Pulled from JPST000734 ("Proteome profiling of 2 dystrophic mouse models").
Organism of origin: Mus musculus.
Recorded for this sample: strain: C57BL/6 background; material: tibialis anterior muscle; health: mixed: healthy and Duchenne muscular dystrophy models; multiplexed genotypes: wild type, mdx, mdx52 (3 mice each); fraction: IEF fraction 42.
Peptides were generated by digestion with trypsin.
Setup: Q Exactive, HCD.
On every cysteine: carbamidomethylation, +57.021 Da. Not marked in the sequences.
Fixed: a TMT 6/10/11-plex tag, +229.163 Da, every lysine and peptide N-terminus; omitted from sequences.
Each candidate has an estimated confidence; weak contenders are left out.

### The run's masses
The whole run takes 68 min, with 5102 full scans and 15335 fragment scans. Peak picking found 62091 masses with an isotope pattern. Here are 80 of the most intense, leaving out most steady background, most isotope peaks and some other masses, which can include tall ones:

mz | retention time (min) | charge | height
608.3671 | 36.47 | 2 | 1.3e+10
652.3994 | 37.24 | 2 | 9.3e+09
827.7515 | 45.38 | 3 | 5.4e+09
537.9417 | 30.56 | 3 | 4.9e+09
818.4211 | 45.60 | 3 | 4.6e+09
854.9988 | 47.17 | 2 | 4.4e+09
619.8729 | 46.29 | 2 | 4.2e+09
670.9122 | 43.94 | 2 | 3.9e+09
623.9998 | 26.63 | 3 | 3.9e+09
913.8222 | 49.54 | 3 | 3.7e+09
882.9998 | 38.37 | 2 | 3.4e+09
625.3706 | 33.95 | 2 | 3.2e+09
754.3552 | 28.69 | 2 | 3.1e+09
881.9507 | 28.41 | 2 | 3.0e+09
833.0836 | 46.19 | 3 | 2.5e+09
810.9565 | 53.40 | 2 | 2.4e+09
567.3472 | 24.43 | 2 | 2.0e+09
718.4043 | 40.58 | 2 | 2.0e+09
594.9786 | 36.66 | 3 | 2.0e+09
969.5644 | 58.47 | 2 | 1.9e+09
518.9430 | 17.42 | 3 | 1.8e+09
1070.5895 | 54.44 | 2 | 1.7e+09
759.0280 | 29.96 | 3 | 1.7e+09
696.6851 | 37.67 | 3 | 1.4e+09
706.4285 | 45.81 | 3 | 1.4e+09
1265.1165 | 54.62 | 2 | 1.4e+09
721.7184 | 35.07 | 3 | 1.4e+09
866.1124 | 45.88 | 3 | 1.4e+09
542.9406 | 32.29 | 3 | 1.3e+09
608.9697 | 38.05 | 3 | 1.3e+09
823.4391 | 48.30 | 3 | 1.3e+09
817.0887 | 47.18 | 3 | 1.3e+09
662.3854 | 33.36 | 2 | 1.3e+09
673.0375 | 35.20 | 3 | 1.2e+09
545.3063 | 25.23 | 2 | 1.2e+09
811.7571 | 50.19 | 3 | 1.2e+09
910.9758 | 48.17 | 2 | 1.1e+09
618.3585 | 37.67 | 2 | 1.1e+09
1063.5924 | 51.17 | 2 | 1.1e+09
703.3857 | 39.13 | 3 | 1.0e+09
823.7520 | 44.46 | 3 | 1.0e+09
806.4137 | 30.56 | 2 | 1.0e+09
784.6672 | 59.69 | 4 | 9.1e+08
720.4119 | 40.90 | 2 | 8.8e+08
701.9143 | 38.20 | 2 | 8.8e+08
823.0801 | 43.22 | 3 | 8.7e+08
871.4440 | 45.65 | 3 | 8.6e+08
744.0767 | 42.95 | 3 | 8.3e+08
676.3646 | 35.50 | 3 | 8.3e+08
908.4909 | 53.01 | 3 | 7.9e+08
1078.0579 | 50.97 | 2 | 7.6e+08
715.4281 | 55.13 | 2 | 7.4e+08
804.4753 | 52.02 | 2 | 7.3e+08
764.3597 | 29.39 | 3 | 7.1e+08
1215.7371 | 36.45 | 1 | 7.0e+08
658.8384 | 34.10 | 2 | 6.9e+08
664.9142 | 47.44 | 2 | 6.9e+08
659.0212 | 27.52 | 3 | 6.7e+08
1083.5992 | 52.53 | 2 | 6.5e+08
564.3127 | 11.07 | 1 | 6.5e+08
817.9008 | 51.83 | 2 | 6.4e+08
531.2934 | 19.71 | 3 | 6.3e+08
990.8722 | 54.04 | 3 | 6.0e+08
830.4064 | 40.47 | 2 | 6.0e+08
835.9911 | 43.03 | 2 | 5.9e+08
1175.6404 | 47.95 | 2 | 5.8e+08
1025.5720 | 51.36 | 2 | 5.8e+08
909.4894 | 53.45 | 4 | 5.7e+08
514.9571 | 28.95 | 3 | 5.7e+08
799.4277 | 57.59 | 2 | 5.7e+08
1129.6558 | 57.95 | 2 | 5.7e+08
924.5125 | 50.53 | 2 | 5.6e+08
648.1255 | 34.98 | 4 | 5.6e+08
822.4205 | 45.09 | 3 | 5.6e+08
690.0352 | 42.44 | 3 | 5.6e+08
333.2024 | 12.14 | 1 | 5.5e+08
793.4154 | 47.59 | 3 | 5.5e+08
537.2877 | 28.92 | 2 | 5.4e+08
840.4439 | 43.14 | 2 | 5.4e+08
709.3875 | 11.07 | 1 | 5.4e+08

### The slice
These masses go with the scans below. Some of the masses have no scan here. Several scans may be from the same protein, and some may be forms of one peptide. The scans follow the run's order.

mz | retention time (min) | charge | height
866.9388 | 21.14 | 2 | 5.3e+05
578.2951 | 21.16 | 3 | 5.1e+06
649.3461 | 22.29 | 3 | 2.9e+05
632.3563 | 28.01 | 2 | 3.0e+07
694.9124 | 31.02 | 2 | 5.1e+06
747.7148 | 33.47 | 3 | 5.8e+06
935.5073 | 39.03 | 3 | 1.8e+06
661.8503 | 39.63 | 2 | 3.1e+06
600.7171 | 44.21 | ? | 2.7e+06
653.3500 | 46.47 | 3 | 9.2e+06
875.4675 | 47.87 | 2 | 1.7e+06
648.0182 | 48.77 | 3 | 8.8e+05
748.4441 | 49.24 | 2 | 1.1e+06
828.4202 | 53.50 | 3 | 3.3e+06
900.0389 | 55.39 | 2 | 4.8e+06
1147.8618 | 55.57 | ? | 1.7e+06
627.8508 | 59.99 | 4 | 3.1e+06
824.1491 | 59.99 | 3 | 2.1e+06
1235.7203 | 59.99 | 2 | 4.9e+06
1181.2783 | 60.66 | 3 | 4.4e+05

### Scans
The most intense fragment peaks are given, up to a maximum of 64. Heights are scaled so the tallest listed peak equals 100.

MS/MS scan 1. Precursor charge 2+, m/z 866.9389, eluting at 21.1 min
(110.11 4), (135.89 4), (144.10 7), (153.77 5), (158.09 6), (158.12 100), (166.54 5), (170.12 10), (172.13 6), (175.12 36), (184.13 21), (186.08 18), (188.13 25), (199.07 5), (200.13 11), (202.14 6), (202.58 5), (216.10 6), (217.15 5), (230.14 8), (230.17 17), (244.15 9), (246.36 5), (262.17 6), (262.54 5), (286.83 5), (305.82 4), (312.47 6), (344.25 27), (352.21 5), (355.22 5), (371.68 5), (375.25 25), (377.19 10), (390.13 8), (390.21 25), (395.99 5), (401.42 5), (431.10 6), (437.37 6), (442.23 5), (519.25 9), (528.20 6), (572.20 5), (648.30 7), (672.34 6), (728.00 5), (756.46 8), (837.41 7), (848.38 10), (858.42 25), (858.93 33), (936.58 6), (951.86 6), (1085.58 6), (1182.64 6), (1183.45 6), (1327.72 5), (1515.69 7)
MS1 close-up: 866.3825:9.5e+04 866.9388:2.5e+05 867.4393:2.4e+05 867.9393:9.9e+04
Annotated peaks: y(1)-NH3 = 158.09, y(1) = 175.12, intact tag = 230.17, y(3) = 390.21, y(4) = 519.25, y(5) = 648.30, b(9)²⁺ = 672.34, b(4) = 756.46, y(7) = 848.38, prec-NH3²⁺ = 858.42, prec-NH3²⁺ iso1 = 858.93, b(7) = 1085.58
Best candidate: RQLEEAEEESQR
Assignment confidence: 99%

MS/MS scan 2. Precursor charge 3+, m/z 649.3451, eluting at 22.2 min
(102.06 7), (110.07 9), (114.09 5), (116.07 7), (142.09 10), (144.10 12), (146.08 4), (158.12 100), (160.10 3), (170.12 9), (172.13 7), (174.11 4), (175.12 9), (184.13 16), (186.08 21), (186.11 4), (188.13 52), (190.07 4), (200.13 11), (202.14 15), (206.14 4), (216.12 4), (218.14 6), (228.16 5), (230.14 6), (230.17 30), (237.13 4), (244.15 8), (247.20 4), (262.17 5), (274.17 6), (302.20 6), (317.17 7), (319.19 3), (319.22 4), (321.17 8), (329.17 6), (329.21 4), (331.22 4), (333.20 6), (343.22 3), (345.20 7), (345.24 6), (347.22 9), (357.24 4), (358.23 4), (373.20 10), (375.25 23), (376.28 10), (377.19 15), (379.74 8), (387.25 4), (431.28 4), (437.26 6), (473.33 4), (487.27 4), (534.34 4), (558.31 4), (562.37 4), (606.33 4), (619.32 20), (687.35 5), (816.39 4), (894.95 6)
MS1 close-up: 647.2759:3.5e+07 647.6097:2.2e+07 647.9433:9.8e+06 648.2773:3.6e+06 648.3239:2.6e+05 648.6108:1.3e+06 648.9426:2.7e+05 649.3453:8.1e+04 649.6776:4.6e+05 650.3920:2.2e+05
Annotated peaks: E immonium = 102.06, y(1) = 175.12, intact tag = 230.17, b(1) = 358.23, y(5)²⁺ = 387.25, b(2) = 487.27, b(3) = 558.31, b(4) = 687.35, b(5) = 816.39
Best candidate: QEAEEEEVSKPGR
Assignment confidence: 90%

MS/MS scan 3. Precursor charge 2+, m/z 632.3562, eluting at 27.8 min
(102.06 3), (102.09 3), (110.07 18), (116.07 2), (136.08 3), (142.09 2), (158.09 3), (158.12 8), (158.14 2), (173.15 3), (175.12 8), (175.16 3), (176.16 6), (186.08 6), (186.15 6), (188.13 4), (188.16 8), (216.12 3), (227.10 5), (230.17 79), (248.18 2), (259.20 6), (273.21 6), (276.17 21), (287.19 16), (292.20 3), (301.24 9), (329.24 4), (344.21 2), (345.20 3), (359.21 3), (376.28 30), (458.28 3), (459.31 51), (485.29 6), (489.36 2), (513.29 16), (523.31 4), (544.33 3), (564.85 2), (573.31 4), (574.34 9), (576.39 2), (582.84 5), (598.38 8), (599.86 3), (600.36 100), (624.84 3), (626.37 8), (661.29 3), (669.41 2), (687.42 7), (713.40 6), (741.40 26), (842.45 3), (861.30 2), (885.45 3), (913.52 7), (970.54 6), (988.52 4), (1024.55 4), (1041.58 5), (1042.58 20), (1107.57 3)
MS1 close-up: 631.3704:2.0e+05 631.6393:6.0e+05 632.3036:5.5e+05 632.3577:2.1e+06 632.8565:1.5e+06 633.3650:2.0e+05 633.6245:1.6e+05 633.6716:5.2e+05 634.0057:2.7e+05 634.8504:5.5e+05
Annotated peaks: E immonium = 102.06, intact tag = 230.17, a(1) = 259.20, b(1) = 287.19, y(1) = 376.28, y(2)-CH4SO = 459.31, a(3) = 485.29, b(3) = 513.29, y(2) = 523.31, y(3)-CH4SO = 574.34, a(4) = 598.38, prec-CH4SO²⁺ = 600.36, b(4) = 626.37, y(4)-CH4SO = 687.42, a(5) = 713.40, b(5) = 741.40, y(6)-CH4SO = 913.52
Best candidate: GPEIDM[Oxidation]K
Assignment confidence: 98%

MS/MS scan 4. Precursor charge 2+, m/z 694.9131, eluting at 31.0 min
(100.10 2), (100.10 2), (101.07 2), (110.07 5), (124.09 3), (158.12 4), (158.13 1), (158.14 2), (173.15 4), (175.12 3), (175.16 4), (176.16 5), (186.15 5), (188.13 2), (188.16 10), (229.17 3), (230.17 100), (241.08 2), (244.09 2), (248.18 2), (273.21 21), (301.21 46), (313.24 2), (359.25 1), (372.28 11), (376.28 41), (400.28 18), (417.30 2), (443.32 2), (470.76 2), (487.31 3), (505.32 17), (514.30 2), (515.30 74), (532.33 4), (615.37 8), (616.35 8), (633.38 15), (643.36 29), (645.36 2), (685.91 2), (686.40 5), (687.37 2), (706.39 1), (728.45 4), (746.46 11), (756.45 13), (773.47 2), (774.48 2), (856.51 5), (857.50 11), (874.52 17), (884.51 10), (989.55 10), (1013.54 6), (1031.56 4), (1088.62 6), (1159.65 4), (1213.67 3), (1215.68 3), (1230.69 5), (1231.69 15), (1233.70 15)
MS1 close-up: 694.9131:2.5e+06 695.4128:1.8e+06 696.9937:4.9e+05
Annotated peaks: Q immonium = 101.07, intact tag = 230.17, int. DQ = 244.09, a(1) = 273.21, b(1) = 301.21, y(1)-NH3 = 359.25, a(2) = 372.28, y(1) = 376.28, b(2) = 400.28, a(3) = 487.31, y(2) = 505.32, b(3) = 515.30, y(3)-H2O = 615.37, y(3)-NH3 = 616.35, y(3) = 633.38, b(4) = 643.36, prec-H2O²⁺ = 685.91, prec-NH3²⁺ = 686.40, y(4)-H2O = 728.45, y(4) = 746.46, b(5) = 756.45, y(5)-H2O = 856.51, y(5)-NH3 = 857.50, y(5) = 874.52, b(6) = 884.51, y(6) = 989.55, b(7) = 1013.54, y(7) = 1088.62
Best candidate: AVDQLQEK
Assignment confidence: 99%

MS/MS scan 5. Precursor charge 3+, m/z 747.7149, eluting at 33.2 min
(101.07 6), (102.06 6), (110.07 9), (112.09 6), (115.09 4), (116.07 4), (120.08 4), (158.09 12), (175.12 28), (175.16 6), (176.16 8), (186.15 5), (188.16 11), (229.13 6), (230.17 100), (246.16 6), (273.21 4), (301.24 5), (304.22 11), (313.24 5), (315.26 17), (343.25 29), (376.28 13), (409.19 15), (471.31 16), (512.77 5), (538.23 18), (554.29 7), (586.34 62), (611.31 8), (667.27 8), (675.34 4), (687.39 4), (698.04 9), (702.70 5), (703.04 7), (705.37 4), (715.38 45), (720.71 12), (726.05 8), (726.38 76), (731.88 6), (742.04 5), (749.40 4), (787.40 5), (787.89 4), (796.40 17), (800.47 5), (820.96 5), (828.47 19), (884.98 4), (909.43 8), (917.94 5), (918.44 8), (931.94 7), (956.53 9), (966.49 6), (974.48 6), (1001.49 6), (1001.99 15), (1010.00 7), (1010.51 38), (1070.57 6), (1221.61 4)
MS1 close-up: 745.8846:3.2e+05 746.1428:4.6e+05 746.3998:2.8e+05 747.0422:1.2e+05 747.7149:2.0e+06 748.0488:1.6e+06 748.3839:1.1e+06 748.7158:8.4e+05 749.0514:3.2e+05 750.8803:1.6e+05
Annotated peaks: Q immonium = 101.07, E immonium = 102.06, R-NH3 immonium = 112.09, y(1)-NH3 = 158.09, y(1) = 175.12, y(2)-NH3 = 229.13, intact tag = 230.17, y(2) = 246.16, a(1) = 315.26, b(1) = 343.25, y(3) = 409.19, b(2) = 471.31, y(6)²⁺ = 512.77, y(4) = 538.23, b(3) = 586.34, y(5) = 667.27, a(4) = 687.39, b(4) = 715.38, prec-CH4SO³⁺ = 726.38, prec-NH3³⁺ = 742.04, a(5) = 800.47, b(5) = 828.47, b(6) = 956.53, b(7) = 1070.57, y(8)-CH4SO = 1221.61
Best candidate: LQDEIQNM[Oxidation]KEEM[Dioxidation]AR
Assignment confidence: 90%

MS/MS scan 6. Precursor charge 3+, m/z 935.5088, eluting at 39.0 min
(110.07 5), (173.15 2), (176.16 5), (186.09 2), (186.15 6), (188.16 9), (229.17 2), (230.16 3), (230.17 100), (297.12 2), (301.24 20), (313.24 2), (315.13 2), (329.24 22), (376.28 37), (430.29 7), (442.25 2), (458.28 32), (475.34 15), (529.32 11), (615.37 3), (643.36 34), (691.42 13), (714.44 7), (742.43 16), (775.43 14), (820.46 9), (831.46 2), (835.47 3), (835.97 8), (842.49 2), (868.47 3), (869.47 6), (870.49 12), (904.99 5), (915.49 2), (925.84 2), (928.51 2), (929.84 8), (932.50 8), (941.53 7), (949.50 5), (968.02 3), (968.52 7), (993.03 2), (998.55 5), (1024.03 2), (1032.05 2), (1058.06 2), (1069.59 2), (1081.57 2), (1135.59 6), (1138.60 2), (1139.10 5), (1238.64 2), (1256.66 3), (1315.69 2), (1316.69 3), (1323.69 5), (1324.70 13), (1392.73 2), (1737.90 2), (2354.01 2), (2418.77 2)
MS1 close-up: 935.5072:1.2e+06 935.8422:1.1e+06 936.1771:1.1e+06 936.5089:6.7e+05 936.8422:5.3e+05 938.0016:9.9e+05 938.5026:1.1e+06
Annotated peaks: int. AN = 186.09, intact tag = 230.17, int. EAN-H2O = 297.12, a(1) = 301.24, int. EAN = 315.13, b(1) = 329.24, y(1) = 376.28, a(2) = 430.29, b(2) = 458.28, y(2) = 475.34, b(3) = 529.32, a(4) = 615.37, b(4) = 643.36, y(4) = 691.42, a(5) = 714.44, b(5) = 742.43, y(9)²⁺ = 775.43, y(5) = 820.46, b(13)²⁺ = 835.47, a(6) = 842.49, y(11)²⁺ = 868.47, b(6) = 870.49, b(14)²⁺ = 928.51, prec-NH3³⁺ = 929.84, y(13)²⁺ = 932.50, b(7) = 941.53, y(6) = 949.50, y(14)²⁺ = 968.02, b(15)²⁺ = 993.03, b(8) = 998.55, y(15)²⁺ = 1032.05, b(9) = 1069.59, y(16)²⁺ = 1081.57, y(7) = 1135.59, y(17)²⁺ = 1138.60, y(17)²⁺ iso1 = 1139.10, y(19)²⁺ = 1238.64
Best candidate: VEANVQAGAGEGKWEESEVK
Assignment confidence: 99%

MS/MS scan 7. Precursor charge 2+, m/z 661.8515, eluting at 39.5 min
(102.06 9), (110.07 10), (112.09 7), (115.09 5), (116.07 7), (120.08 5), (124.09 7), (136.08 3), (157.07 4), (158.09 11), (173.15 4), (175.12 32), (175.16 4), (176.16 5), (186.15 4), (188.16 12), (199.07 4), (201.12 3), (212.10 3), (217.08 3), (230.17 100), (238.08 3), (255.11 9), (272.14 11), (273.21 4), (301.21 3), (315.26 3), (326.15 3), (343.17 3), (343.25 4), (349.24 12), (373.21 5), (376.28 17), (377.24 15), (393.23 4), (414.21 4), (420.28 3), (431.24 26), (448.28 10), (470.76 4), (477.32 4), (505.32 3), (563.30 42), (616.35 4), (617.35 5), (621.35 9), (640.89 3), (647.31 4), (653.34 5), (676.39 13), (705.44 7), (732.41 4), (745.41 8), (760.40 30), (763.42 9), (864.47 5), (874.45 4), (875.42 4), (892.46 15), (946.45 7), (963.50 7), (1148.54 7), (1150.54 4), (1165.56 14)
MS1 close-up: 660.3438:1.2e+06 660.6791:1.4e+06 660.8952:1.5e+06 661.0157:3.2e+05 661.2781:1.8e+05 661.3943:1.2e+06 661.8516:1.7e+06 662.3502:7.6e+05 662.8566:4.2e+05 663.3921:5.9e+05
Annotated peaks: E immonium = 102.06, R-NH3 immonium = 112.09, F immonium = 120.08, y(1)-NH3 = 158.09, y(1) = 175.12, int. SE-H2O = 199.07, int. LS = 201.12, int. SE = 217.08, intact tag = 230.17, y(2)-NH3 = 272.14, y(3)-NH3 = 343.17, a(1) = 349.24, b(1) = 377.24, y(4)-NH3 = 414.21, a(2) = 420.28, y(4) = 431.24, b(2) = 448.28, b(3) = 563.30, y(6) = 647.31, prec-NH3²⁺ = 653.34, b(4) = 676.39, b(5)-H2O = 745.41, y(7) = 760.40, b(5) = 763.42, a(6) = 864.47, b(6)-H2O = 874.45, y(8) = 875.42, b(6) = 892.46, y(9) = 946.45, b(7) = 963.50
Best candidate: FADLSEAANR
Assignment confidence: 99%

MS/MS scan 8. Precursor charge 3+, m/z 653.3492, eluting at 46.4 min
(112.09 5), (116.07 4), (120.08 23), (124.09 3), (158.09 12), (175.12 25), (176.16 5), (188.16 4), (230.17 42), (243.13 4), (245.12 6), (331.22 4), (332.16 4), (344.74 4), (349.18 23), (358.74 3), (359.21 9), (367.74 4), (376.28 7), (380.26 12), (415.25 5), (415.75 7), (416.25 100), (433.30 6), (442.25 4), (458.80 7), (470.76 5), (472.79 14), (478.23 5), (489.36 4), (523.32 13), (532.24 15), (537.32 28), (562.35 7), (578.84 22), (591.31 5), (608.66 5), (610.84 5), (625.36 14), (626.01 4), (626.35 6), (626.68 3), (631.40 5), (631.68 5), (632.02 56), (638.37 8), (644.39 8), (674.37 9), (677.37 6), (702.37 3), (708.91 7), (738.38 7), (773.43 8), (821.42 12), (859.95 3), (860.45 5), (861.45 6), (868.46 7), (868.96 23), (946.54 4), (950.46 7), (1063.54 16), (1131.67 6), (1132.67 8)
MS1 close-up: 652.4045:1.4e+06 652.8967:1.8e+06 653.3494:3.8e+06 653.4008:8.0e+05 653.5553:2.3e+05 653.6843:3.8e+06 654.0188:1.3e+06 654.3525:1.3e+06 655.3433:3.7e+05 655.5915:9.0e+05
Annotated peaks: R-NH3 immonium = 112.09, F immonium = 120.08, y(1)-NH3 = 158.09, y(1) = 175.12, intact tag = 230.17, y(2)-NH3 = 245.12, a(1) = 331.22, y(3)-NH3 = 332.16, y(3) = 349.18, b(2)²⁺ = 358.74, b(1) = 359.21, b(3)²⁺ = 416.25, b(4)²⁺ = 472.79, y(4) = 478.23, b(5)²⁺ = 537.32, y(5) = 591.31, b(6)²⁺ = 610.84, prec-CH4SO³⁺ = 632.02, y(6) = 738.38, y(7)-CH4SO = 821.42, y(8)-CH4SO = 950.46, y(9)-CH4SO = 1063.54
Best candidate: EKDIEM[Oxidation]FLESSR
Assignment confidence: 99%

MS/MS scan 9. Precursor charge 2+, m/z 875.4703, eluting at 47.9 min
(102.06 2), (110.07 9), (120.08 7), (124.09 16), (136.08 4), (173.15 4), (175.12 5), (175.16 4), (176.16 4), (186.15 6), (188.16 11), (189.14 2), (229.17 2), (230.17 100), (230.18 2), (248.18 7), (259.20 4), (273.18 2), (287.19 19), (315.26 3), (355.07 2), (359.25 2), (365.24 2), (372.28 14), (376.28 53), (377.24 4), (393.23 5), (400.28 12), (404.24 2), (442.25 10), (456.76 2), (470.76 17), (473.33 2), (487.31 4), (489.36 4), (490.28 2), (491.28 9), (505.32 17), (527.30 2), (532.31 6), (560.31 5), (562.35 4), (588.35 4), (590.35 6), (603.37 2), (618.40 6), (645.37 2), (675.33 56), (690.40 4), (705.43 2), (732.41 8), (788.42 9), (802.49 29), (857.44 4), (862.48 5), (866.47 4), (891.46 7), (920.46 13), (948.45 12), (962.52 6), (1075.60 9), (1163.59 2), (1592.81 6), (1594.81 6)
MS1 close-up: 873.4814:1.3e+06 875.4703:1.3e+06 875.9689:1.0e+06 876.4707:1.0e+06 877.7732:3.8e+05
Annotated peaks: E immonium = 102.06, intact tag = 230.17, a(1) = 259.20, b(1) = 287.19, y(1)-NH3 = 359.25, a(2) = 372.28, y(1) = 376.28, y(5)-NH3²⁺ = 393.23, b(2) = 400.28, y(2)-H2O = 487.31, y(2) = 505.32, a(3) = 532.31, b(3) = 560.31, y(3) = 618.40, b(4) = 675.33, y(4) = 705.43, b(5) = 788.42, y(5) = 802.49, prec-H2O²⁺ = 866.47, a(6) = 920.46, b(6) = 948.45, y(6) = 962.52, y(7) = 1075.60
Best candidate: GLCDLCPSLEK
Assignment confidence: 99%

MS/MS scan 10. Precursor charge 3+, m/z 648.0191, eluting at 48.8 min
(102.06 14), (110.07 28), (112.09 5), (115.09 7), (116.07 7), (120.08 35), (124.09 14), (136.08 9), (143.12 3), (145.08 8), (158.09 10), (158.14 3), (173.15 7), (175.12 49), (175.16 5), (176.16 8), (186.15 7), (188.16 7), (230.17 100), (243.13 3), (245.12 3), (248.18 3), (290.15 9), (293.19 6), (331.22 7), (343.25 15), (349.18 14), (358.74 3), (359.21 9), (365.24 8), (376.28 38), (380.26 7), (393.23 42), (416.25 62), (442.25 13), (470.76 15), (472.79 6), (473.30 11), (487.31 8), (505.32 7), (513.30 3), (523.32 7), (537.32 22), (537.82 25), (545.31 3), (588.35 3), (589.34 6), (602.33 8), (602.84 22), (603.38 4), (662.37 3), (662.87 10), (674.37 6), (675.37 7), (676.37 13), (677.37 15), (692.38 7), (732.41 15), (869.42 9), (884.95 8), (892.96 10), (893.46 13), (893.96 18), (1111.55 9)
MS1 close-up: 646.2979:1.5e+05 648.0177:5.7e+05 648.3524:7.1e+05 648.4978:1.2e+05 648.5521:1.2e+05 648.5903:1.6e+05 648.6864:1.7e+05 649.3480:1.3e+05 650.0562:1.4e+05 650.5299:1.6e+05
Relative to scan 8, this peptide measures about 15.99 Da lighter. Recurring here: scan 8's b(1), b(2)²⁺, b(3)²⁺, b(4)²⁺, b(5)²⁺, y(1) and y(3). Moved by the same mass, divided by the ion's charge: that scan's b(6)²⁺ to 602.84.
Annotated peaks: E immonium = 102.06, R-NH3 immonium = 112.09, F immonium = 120.08, y(1)-NH3 = 158.09, y(1) = 175.12, intact tag = 230.17, y(2)-NH3 = 245.12, a(1) = 331.22, y(3) = 349.18, b(2)²⁺ = 358.74, b(1) = 359.21, b(3)²⁺ = 416.25, b(4)²⁺ = 472.79, b(5)²⁺ = 537.32, b(5)²⁺ iso1 = 537.82, b(6)²⁺ = 602.84, b(7)²⁺ = 676.37, y(7) = 869.42, y(9) = 1111.55
Best candidate: EKDIEMFLESSR
Assignment confidence: 99%

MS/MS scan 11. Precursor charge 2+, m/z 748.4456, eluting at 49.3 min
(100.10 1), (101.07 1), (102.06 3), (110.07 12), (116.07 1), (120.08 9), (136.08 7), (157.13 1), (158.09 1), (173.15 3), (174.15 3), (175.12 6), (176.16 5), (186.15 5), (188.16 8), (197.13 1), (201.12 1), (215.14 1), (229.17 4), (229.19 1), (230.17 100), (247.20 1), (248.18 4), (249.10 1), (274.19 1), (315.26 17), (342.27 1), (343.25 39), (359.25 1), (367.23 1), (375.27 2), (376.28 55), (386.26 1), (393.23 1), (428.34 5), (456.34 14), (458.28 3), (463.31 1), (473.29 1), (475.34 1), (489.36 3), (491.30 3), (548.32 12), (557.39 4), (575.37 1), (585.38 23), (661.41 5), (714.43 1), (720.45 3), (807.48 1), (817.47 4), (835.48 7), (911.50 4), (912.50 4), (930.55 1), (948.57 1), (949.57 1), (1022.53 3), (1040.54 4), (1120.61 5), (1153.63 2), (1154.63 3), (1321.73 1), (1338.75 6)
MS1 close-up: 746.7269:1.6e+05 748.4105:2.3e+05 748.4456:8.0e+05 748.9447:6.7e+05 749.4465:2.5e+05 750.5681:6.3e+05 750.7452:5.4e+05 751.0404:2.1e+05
Annotated peaks: E immonium = 102.06, Y immonium = 136.08, int. SL = 201.12, intact tag = 230.17, a(1) = 315.26, b(1) = 343.25, y(1)-NH3 = 359.25, y(1) = 376.28, a(2) = 428.34, b(2) = 456.34, y(2)-H2O = 473.29, y(2) = 491.30, y(3) = 548.32, a(3) = 557.39, b(3) = 585.38, y(4) = 661.41, a(5) = 807.48, b(5)-H2O = 817.47, b(5) = 835.48, y(6) = 911.50, y(6) iso1 = 912.50, b(6)-H2O = 930.55, b(6) = 948.57, b(6) iso1 = 949.57, y(7)-H2O = 1022.53, y(7) = 1040.54, b(8) = 1120.61, y(8) = 1153.63, y(8) iso1 = 1154.63
Best candidate: LIEYSLGDK
Assignment confidence: 99%

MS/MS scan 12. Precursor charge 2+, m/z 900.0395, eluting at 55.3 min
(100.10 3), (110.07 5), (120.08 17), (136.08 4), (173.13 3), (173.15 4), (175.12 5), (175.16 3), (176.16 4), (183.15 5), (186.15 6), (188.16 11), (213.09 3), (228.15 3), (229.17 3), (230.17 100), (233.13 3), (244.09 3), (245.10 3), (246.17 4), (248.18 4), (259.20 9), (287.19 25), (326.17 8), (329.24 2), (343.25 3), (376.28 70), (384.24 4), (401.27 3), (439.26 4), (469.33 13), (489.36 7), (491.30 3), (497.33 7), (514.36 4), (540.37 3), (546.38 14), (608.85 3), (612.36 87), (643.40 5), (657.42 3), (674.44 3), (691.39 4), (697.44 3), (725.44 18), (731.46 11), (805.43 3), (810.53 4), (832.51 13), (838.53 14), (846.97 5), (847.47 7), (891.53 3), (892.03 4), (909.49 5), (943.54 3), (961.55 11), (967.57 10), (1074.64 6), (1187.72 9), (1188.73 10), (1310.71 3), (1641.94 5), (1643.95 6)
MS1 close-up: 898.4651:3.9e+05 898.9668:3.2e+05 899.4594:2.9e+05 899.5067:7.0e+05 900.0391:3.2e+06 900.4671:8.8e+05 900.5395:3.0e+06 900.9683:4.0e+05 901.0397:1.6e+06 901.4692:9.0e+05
Annotated peaks: intact tag = 230.17, a(1) = 259.20, b(1) = 287.19, int. PLD = 326.17, y(1) = 376.28, b(2) = 384.24, int. PLDL = 439.26, a(3) = 469.33, y(2) = 489.36, b(3) = 497.33, y(3) = 546.38, b(4) = 612.36, y(4)-NH3 = 657.42, y(4) = 674.44, a(5) = 697.44, b(5) = 725.44, y(5) = 731.46, a(6) = 810.53, y(6) = 832.51, b(6) = 838.53, prec-NH3²⁺ = 891.53, prec-NH3²⁺ iso1 = 892.03, y(7)-H2O = 943.54, y(7) = 961.55, b(7) = 967.57, y(8) = 1074.64, y(9) = 1187.72, y(9) iso1 = 1188.73, b(11) = 1310.71
Best candidate: GPLDLIETGQGLK
Assignment confidence: 99%

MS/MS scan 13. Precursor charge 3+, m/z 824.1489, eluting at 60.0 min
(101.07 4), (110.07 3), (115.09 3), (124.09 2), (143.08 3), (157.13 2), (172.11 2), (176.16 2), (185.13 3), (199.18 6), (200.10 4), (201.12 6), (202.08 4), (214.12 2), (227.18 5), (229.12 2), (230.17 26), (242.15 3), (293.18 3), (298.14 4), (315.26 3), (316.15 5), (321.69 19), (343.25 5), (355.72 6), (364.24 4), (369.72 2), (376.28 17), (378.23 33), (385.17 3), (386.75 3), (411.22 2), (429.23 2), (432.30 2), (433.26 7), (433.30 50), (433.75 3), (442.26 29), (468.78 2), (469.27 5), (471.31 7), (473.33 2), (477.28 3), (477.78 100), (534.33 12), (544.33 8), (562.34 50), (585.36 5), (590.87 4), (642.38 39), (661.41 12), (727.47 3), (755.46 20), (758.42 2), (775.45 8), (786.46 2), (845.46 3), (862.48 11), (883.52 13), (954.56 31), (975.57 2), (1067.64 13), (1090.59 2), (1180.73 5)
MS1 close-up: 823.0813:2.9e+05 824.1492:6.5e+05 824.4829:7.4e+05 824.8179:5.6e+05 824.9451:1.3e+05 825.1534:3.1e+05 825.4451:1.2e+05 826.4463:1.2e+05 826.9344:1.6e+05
Annotated peaks: Q immonium = 101.07, int. AL-CO = 157.13, int. QA-CO = 172.11, int. AL = 185.13, int. LL-CO = 199.18, int. QA = 200.10, int. IS = 201.12, int. SN = 202.08, int. NV = 214.12, int. LL = 227.18, int. DL = 229.12, intact tag = 230.17, int. LQ = 242.15, int. ISD-H2O = 298.14, a(1) = 315.26, int. ISD = 316.15, b(1) = 343.25, y(1) = 376.28, int. LISD = 429.23, y(2) = 433.30, b(2) = 471.31, y(3)-H2O = 544.33, y(3) = 562.34, b(3) = 585.36, b(4) = 642.38, y(4) = 661.41, a(5) = 727.47, b(5) = 755.46, y(5)-NH3 = 758.42, y(5) = 775.45, y(6)-NH3 = 845.46, y(6) = 862.48, b(6) = 883.52, b(7) = 954.56, y(7) = 975.57, b(8) = 1067.64, y(8) = 1090.59, b(9) = 1180.73
Best candidate: LQNGLQALLISDLSNVEGK
Assignment confidence: 99%

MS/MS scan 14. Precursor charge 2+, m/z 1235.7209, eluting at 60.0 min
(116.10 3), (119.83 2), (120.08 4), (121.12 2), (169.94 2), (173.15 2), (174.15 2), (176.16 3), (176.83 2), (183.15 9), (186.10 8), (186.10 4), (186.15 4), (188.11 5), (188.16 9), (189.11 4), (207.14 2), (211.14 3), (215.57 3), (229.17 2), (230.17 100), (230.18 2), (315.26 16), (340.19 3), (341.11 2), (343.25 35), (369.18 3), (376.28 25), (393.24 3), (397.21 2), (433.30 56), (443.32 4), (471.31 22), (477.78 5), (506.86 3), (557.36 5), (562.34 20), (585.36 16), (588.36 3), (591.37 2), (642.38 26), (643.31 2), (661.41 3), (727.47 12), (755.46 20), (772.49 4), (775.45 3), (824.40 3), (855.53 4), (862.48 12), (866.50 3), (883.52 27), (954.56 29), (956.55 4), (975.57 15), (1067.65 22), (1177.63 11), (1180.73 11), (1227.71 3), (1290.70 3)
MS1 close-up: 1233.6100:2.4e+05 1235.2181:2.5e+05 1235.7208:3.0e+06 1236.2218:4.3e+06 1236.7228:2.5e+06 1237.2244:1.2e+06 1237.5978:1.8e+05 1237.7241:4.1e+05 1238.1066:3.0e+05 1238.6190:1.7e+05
The same neutral mass as scan 13, in a different charge state and at about the same time. The peaks in common include scan 13's b(9), y(1), y(2), y(3), y(4), y(5), y(6) and y(7).
Annotated peaks: intact tag = 230.17, a(1) = 315.26, b(1) = 343.25, y(1) = 376.28, y(2) = 433.30, a(2) = 443.32, b(2) = 471.31, a(3) = 557.36, y(3) = 562.34, b(3) = 585.36, b(4) = 642.38, y(4) = 661.41, a(5) = 727.47, b(5) = 755.46, y(5) = 775.45, a(6) = 855.53, y(6) = 862.48, b(6)-NH3 = 866.50, b(6) = 883.52, b(7) = 954.56, y(7) = 975.57, b(8) = 1067.65, y(9) = 1177.63, b(9) = 1180.73, y(10) = 1290.70
Best candidate: LQNGLQALLISDLSNVEGK
Assignment confidence: 99%

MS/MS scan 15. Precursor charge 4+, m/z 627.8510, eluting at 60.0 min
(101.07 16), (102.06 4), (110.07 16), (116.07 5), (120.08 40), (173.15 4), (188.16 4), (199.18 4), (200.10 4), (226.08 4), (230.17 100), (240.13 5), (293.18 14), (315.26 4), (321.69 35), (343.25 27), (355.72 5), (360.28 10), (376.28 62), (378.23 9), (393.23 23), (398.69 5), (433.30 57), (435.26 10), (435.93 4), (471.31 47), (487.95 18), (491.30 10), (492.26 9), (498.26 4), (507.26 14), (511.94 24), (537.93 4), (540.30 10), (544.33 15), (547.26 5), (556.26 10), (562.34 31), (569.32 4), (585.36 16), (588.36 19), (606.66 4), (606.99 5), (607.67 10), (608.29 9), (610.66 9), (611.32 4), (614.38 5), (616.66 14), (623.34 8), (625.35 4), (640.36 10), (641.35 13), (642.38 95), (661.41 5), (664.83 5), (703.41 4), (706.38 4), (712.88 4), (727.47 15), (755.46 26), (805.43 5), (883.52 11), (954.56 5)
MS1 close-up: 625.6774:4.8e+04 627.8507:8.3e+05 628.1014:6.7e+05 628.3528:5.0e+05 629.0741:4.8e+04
Against scan 14, this peptide measures about 37.95 Da heavier. Shared peaks include that scan's b(4), b(5), b(6), b(7), y(1), y(2), y(3) and y(4).
Annotated peaks: Q immonium = 101.07, E immonium = 102.06, int. QA = 200.10, intact tag = 230.17, a(1) = 315.26, b(1) = 343.25, y(1) = 376.28, y(2) = 433.30, b(2) = 471.31, y(3)-H2O = 544.33, y(8)-NH3²⁺ = 556.26, y(3) = 562.34, b(3) = 585.36, y(9)²⁺ = 608.29, a(4) = 614.38, b(4)-NH3 = 625.35, b(4) = 642.38, y(4) = 661.41, y(10)²⁺ = 664.83, a(5) = 727.47, b(5) = 755.46, b(6) = 883.52, b(7) = 954.56
Best candidate: LQNGLQALLISDLSNVEGK plus a calcium ion in place of two protons (+37.947 Da), site not determined
Assignment confidence: 90%

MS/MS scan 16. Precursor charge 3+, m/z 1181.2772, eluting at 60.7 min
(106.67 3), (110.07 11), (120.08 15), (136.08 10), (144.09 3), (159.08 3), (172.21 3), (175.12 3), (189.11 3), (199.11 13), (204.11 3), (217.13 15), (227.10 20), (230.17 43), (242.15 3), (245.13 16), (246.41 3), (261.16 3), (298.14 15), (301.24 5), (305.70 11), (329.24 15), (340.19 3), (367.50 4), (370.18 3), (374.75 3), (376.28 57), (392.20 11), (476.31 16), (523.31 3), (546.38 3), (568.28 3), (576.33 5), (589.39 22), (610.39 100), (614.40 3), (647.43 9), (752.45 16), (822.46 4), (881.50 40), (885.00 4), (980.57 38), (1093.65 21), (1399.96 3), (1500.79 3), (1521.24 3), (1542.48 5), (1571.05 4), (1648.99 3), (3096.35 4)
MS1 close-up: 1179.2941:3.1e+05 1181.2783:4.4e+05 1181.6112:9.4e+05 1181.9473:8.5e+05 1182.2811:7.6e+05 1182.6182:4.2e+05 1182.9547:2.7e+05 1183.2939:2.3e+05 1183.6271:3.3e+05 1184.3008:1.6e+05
Annotated peaks: H immonium = 110.07, F immonium = 120.08, Y immonium = 136.08, int. PE-CO = 199.11, int. PF-CO = 217.13, int. PE = 227.10, intact tag = 230.17, int. PF = 245.13, int. FL = 261.16, int. PEA = 298.14, a(1) = 301.24, y(3)²⁺ = 305.70, b(1) = 329.24, int. LPE = 340.19, y(1) = 376.28, int. PFF = 392.20, b(2) = 476.31, b(3) = 589.39, y(3) = 610.39, b(4) = 752.45, y(5) = 822.46, b(5) = 881.50, b(6) = 980.57, b(7) = 1093.65
Best candidate: VFLYEVLPEAPFFLECNSFTSPDPHK
Assignment confidence: 90%

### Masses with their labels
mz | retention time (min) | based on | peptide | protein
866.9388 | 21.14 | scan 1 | RQLEEAEEESQR | a variant or close relative of Myh11
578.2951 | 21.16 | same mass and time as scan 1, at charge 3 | RQLEEAEEESQR | a variant or close relative of Myh11
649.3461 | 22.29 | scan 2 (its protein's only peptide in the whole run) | QEAEEEEVSKPGR | Abca7 (rests on one peptide)
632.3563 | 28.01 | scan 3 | GPEIDM[Oxidation]K | Ahnak
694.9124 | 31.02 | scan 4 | AVDQLQEK | Phldb1
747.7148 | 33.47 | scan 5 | LQDEIQNM[Oxidation]KEEM[Dioxidation]AR | Vim
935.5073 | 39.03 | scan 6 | VEANVQAGAGEGKWEESEVK | Ahnak
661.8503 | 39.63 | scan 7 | FADLSEAANR | Vim
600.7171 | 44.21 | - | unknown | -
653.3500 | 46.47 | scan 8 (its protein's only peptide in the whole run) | EKDIEM[Oxidation]FLESSR | Strip1 (rests on one peptide)
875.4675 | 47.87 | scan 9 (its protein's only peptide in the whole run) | GLCDLCPSLEK | Wdr45 (rests on one peptide)
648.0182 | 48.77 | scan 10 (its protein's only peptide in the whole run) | EKDIEMFLESSR | Strip1 (rests on one peptide)
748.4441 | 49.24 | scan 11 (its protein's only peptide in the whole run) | LIEYSLGDK | Pla2g4e (rests on one peptide)
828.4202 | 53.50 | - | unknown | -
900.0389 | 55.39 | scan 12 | GPLDLIETGQGLK | Phldb1
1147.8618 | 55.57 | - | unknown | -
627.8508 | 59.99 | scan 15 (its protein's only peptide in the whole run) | LQNGLQALLISDLSNVEGK, carrying a calcium ion in place of two protons (+37.947 Da) at an undetermined site | Nrdc (rests on one peptide)
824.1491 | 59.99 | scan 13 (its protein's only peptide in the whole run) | LQNGLQALLISDLSNVEGK | Nrdc (rests on one peptide)
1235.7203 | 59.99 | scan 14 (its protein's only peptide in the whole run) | LQNGLQALLISDLSNVEGK | Nrdc (rests on one peptide)
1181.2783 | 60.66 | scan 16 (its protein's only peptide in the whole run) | VFLYEVLPEAPFFLECNSFTSPDPHK | Coro7 (rests on one peptide)

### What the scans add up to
- Scans 3 and 6: 2 peptides of AHNAK nucleoprotein (Ahnak, E9Q616). These scans cover residues 4658-4664 and 5460-5479 of its 5656 residues.
- Scans 4 and 12: 2 peptides of Pleckstrin homology-like domain family B member 1 (Phldb1, Q6PDH0). These scans cover residues 22-34 and 777-784 of its 1371 residues.
- Scans 5 and 7: 2 peptides of Vimentin (Vim, P20152). These scans cover residues 295-304 and 365-378 of its 466 residues.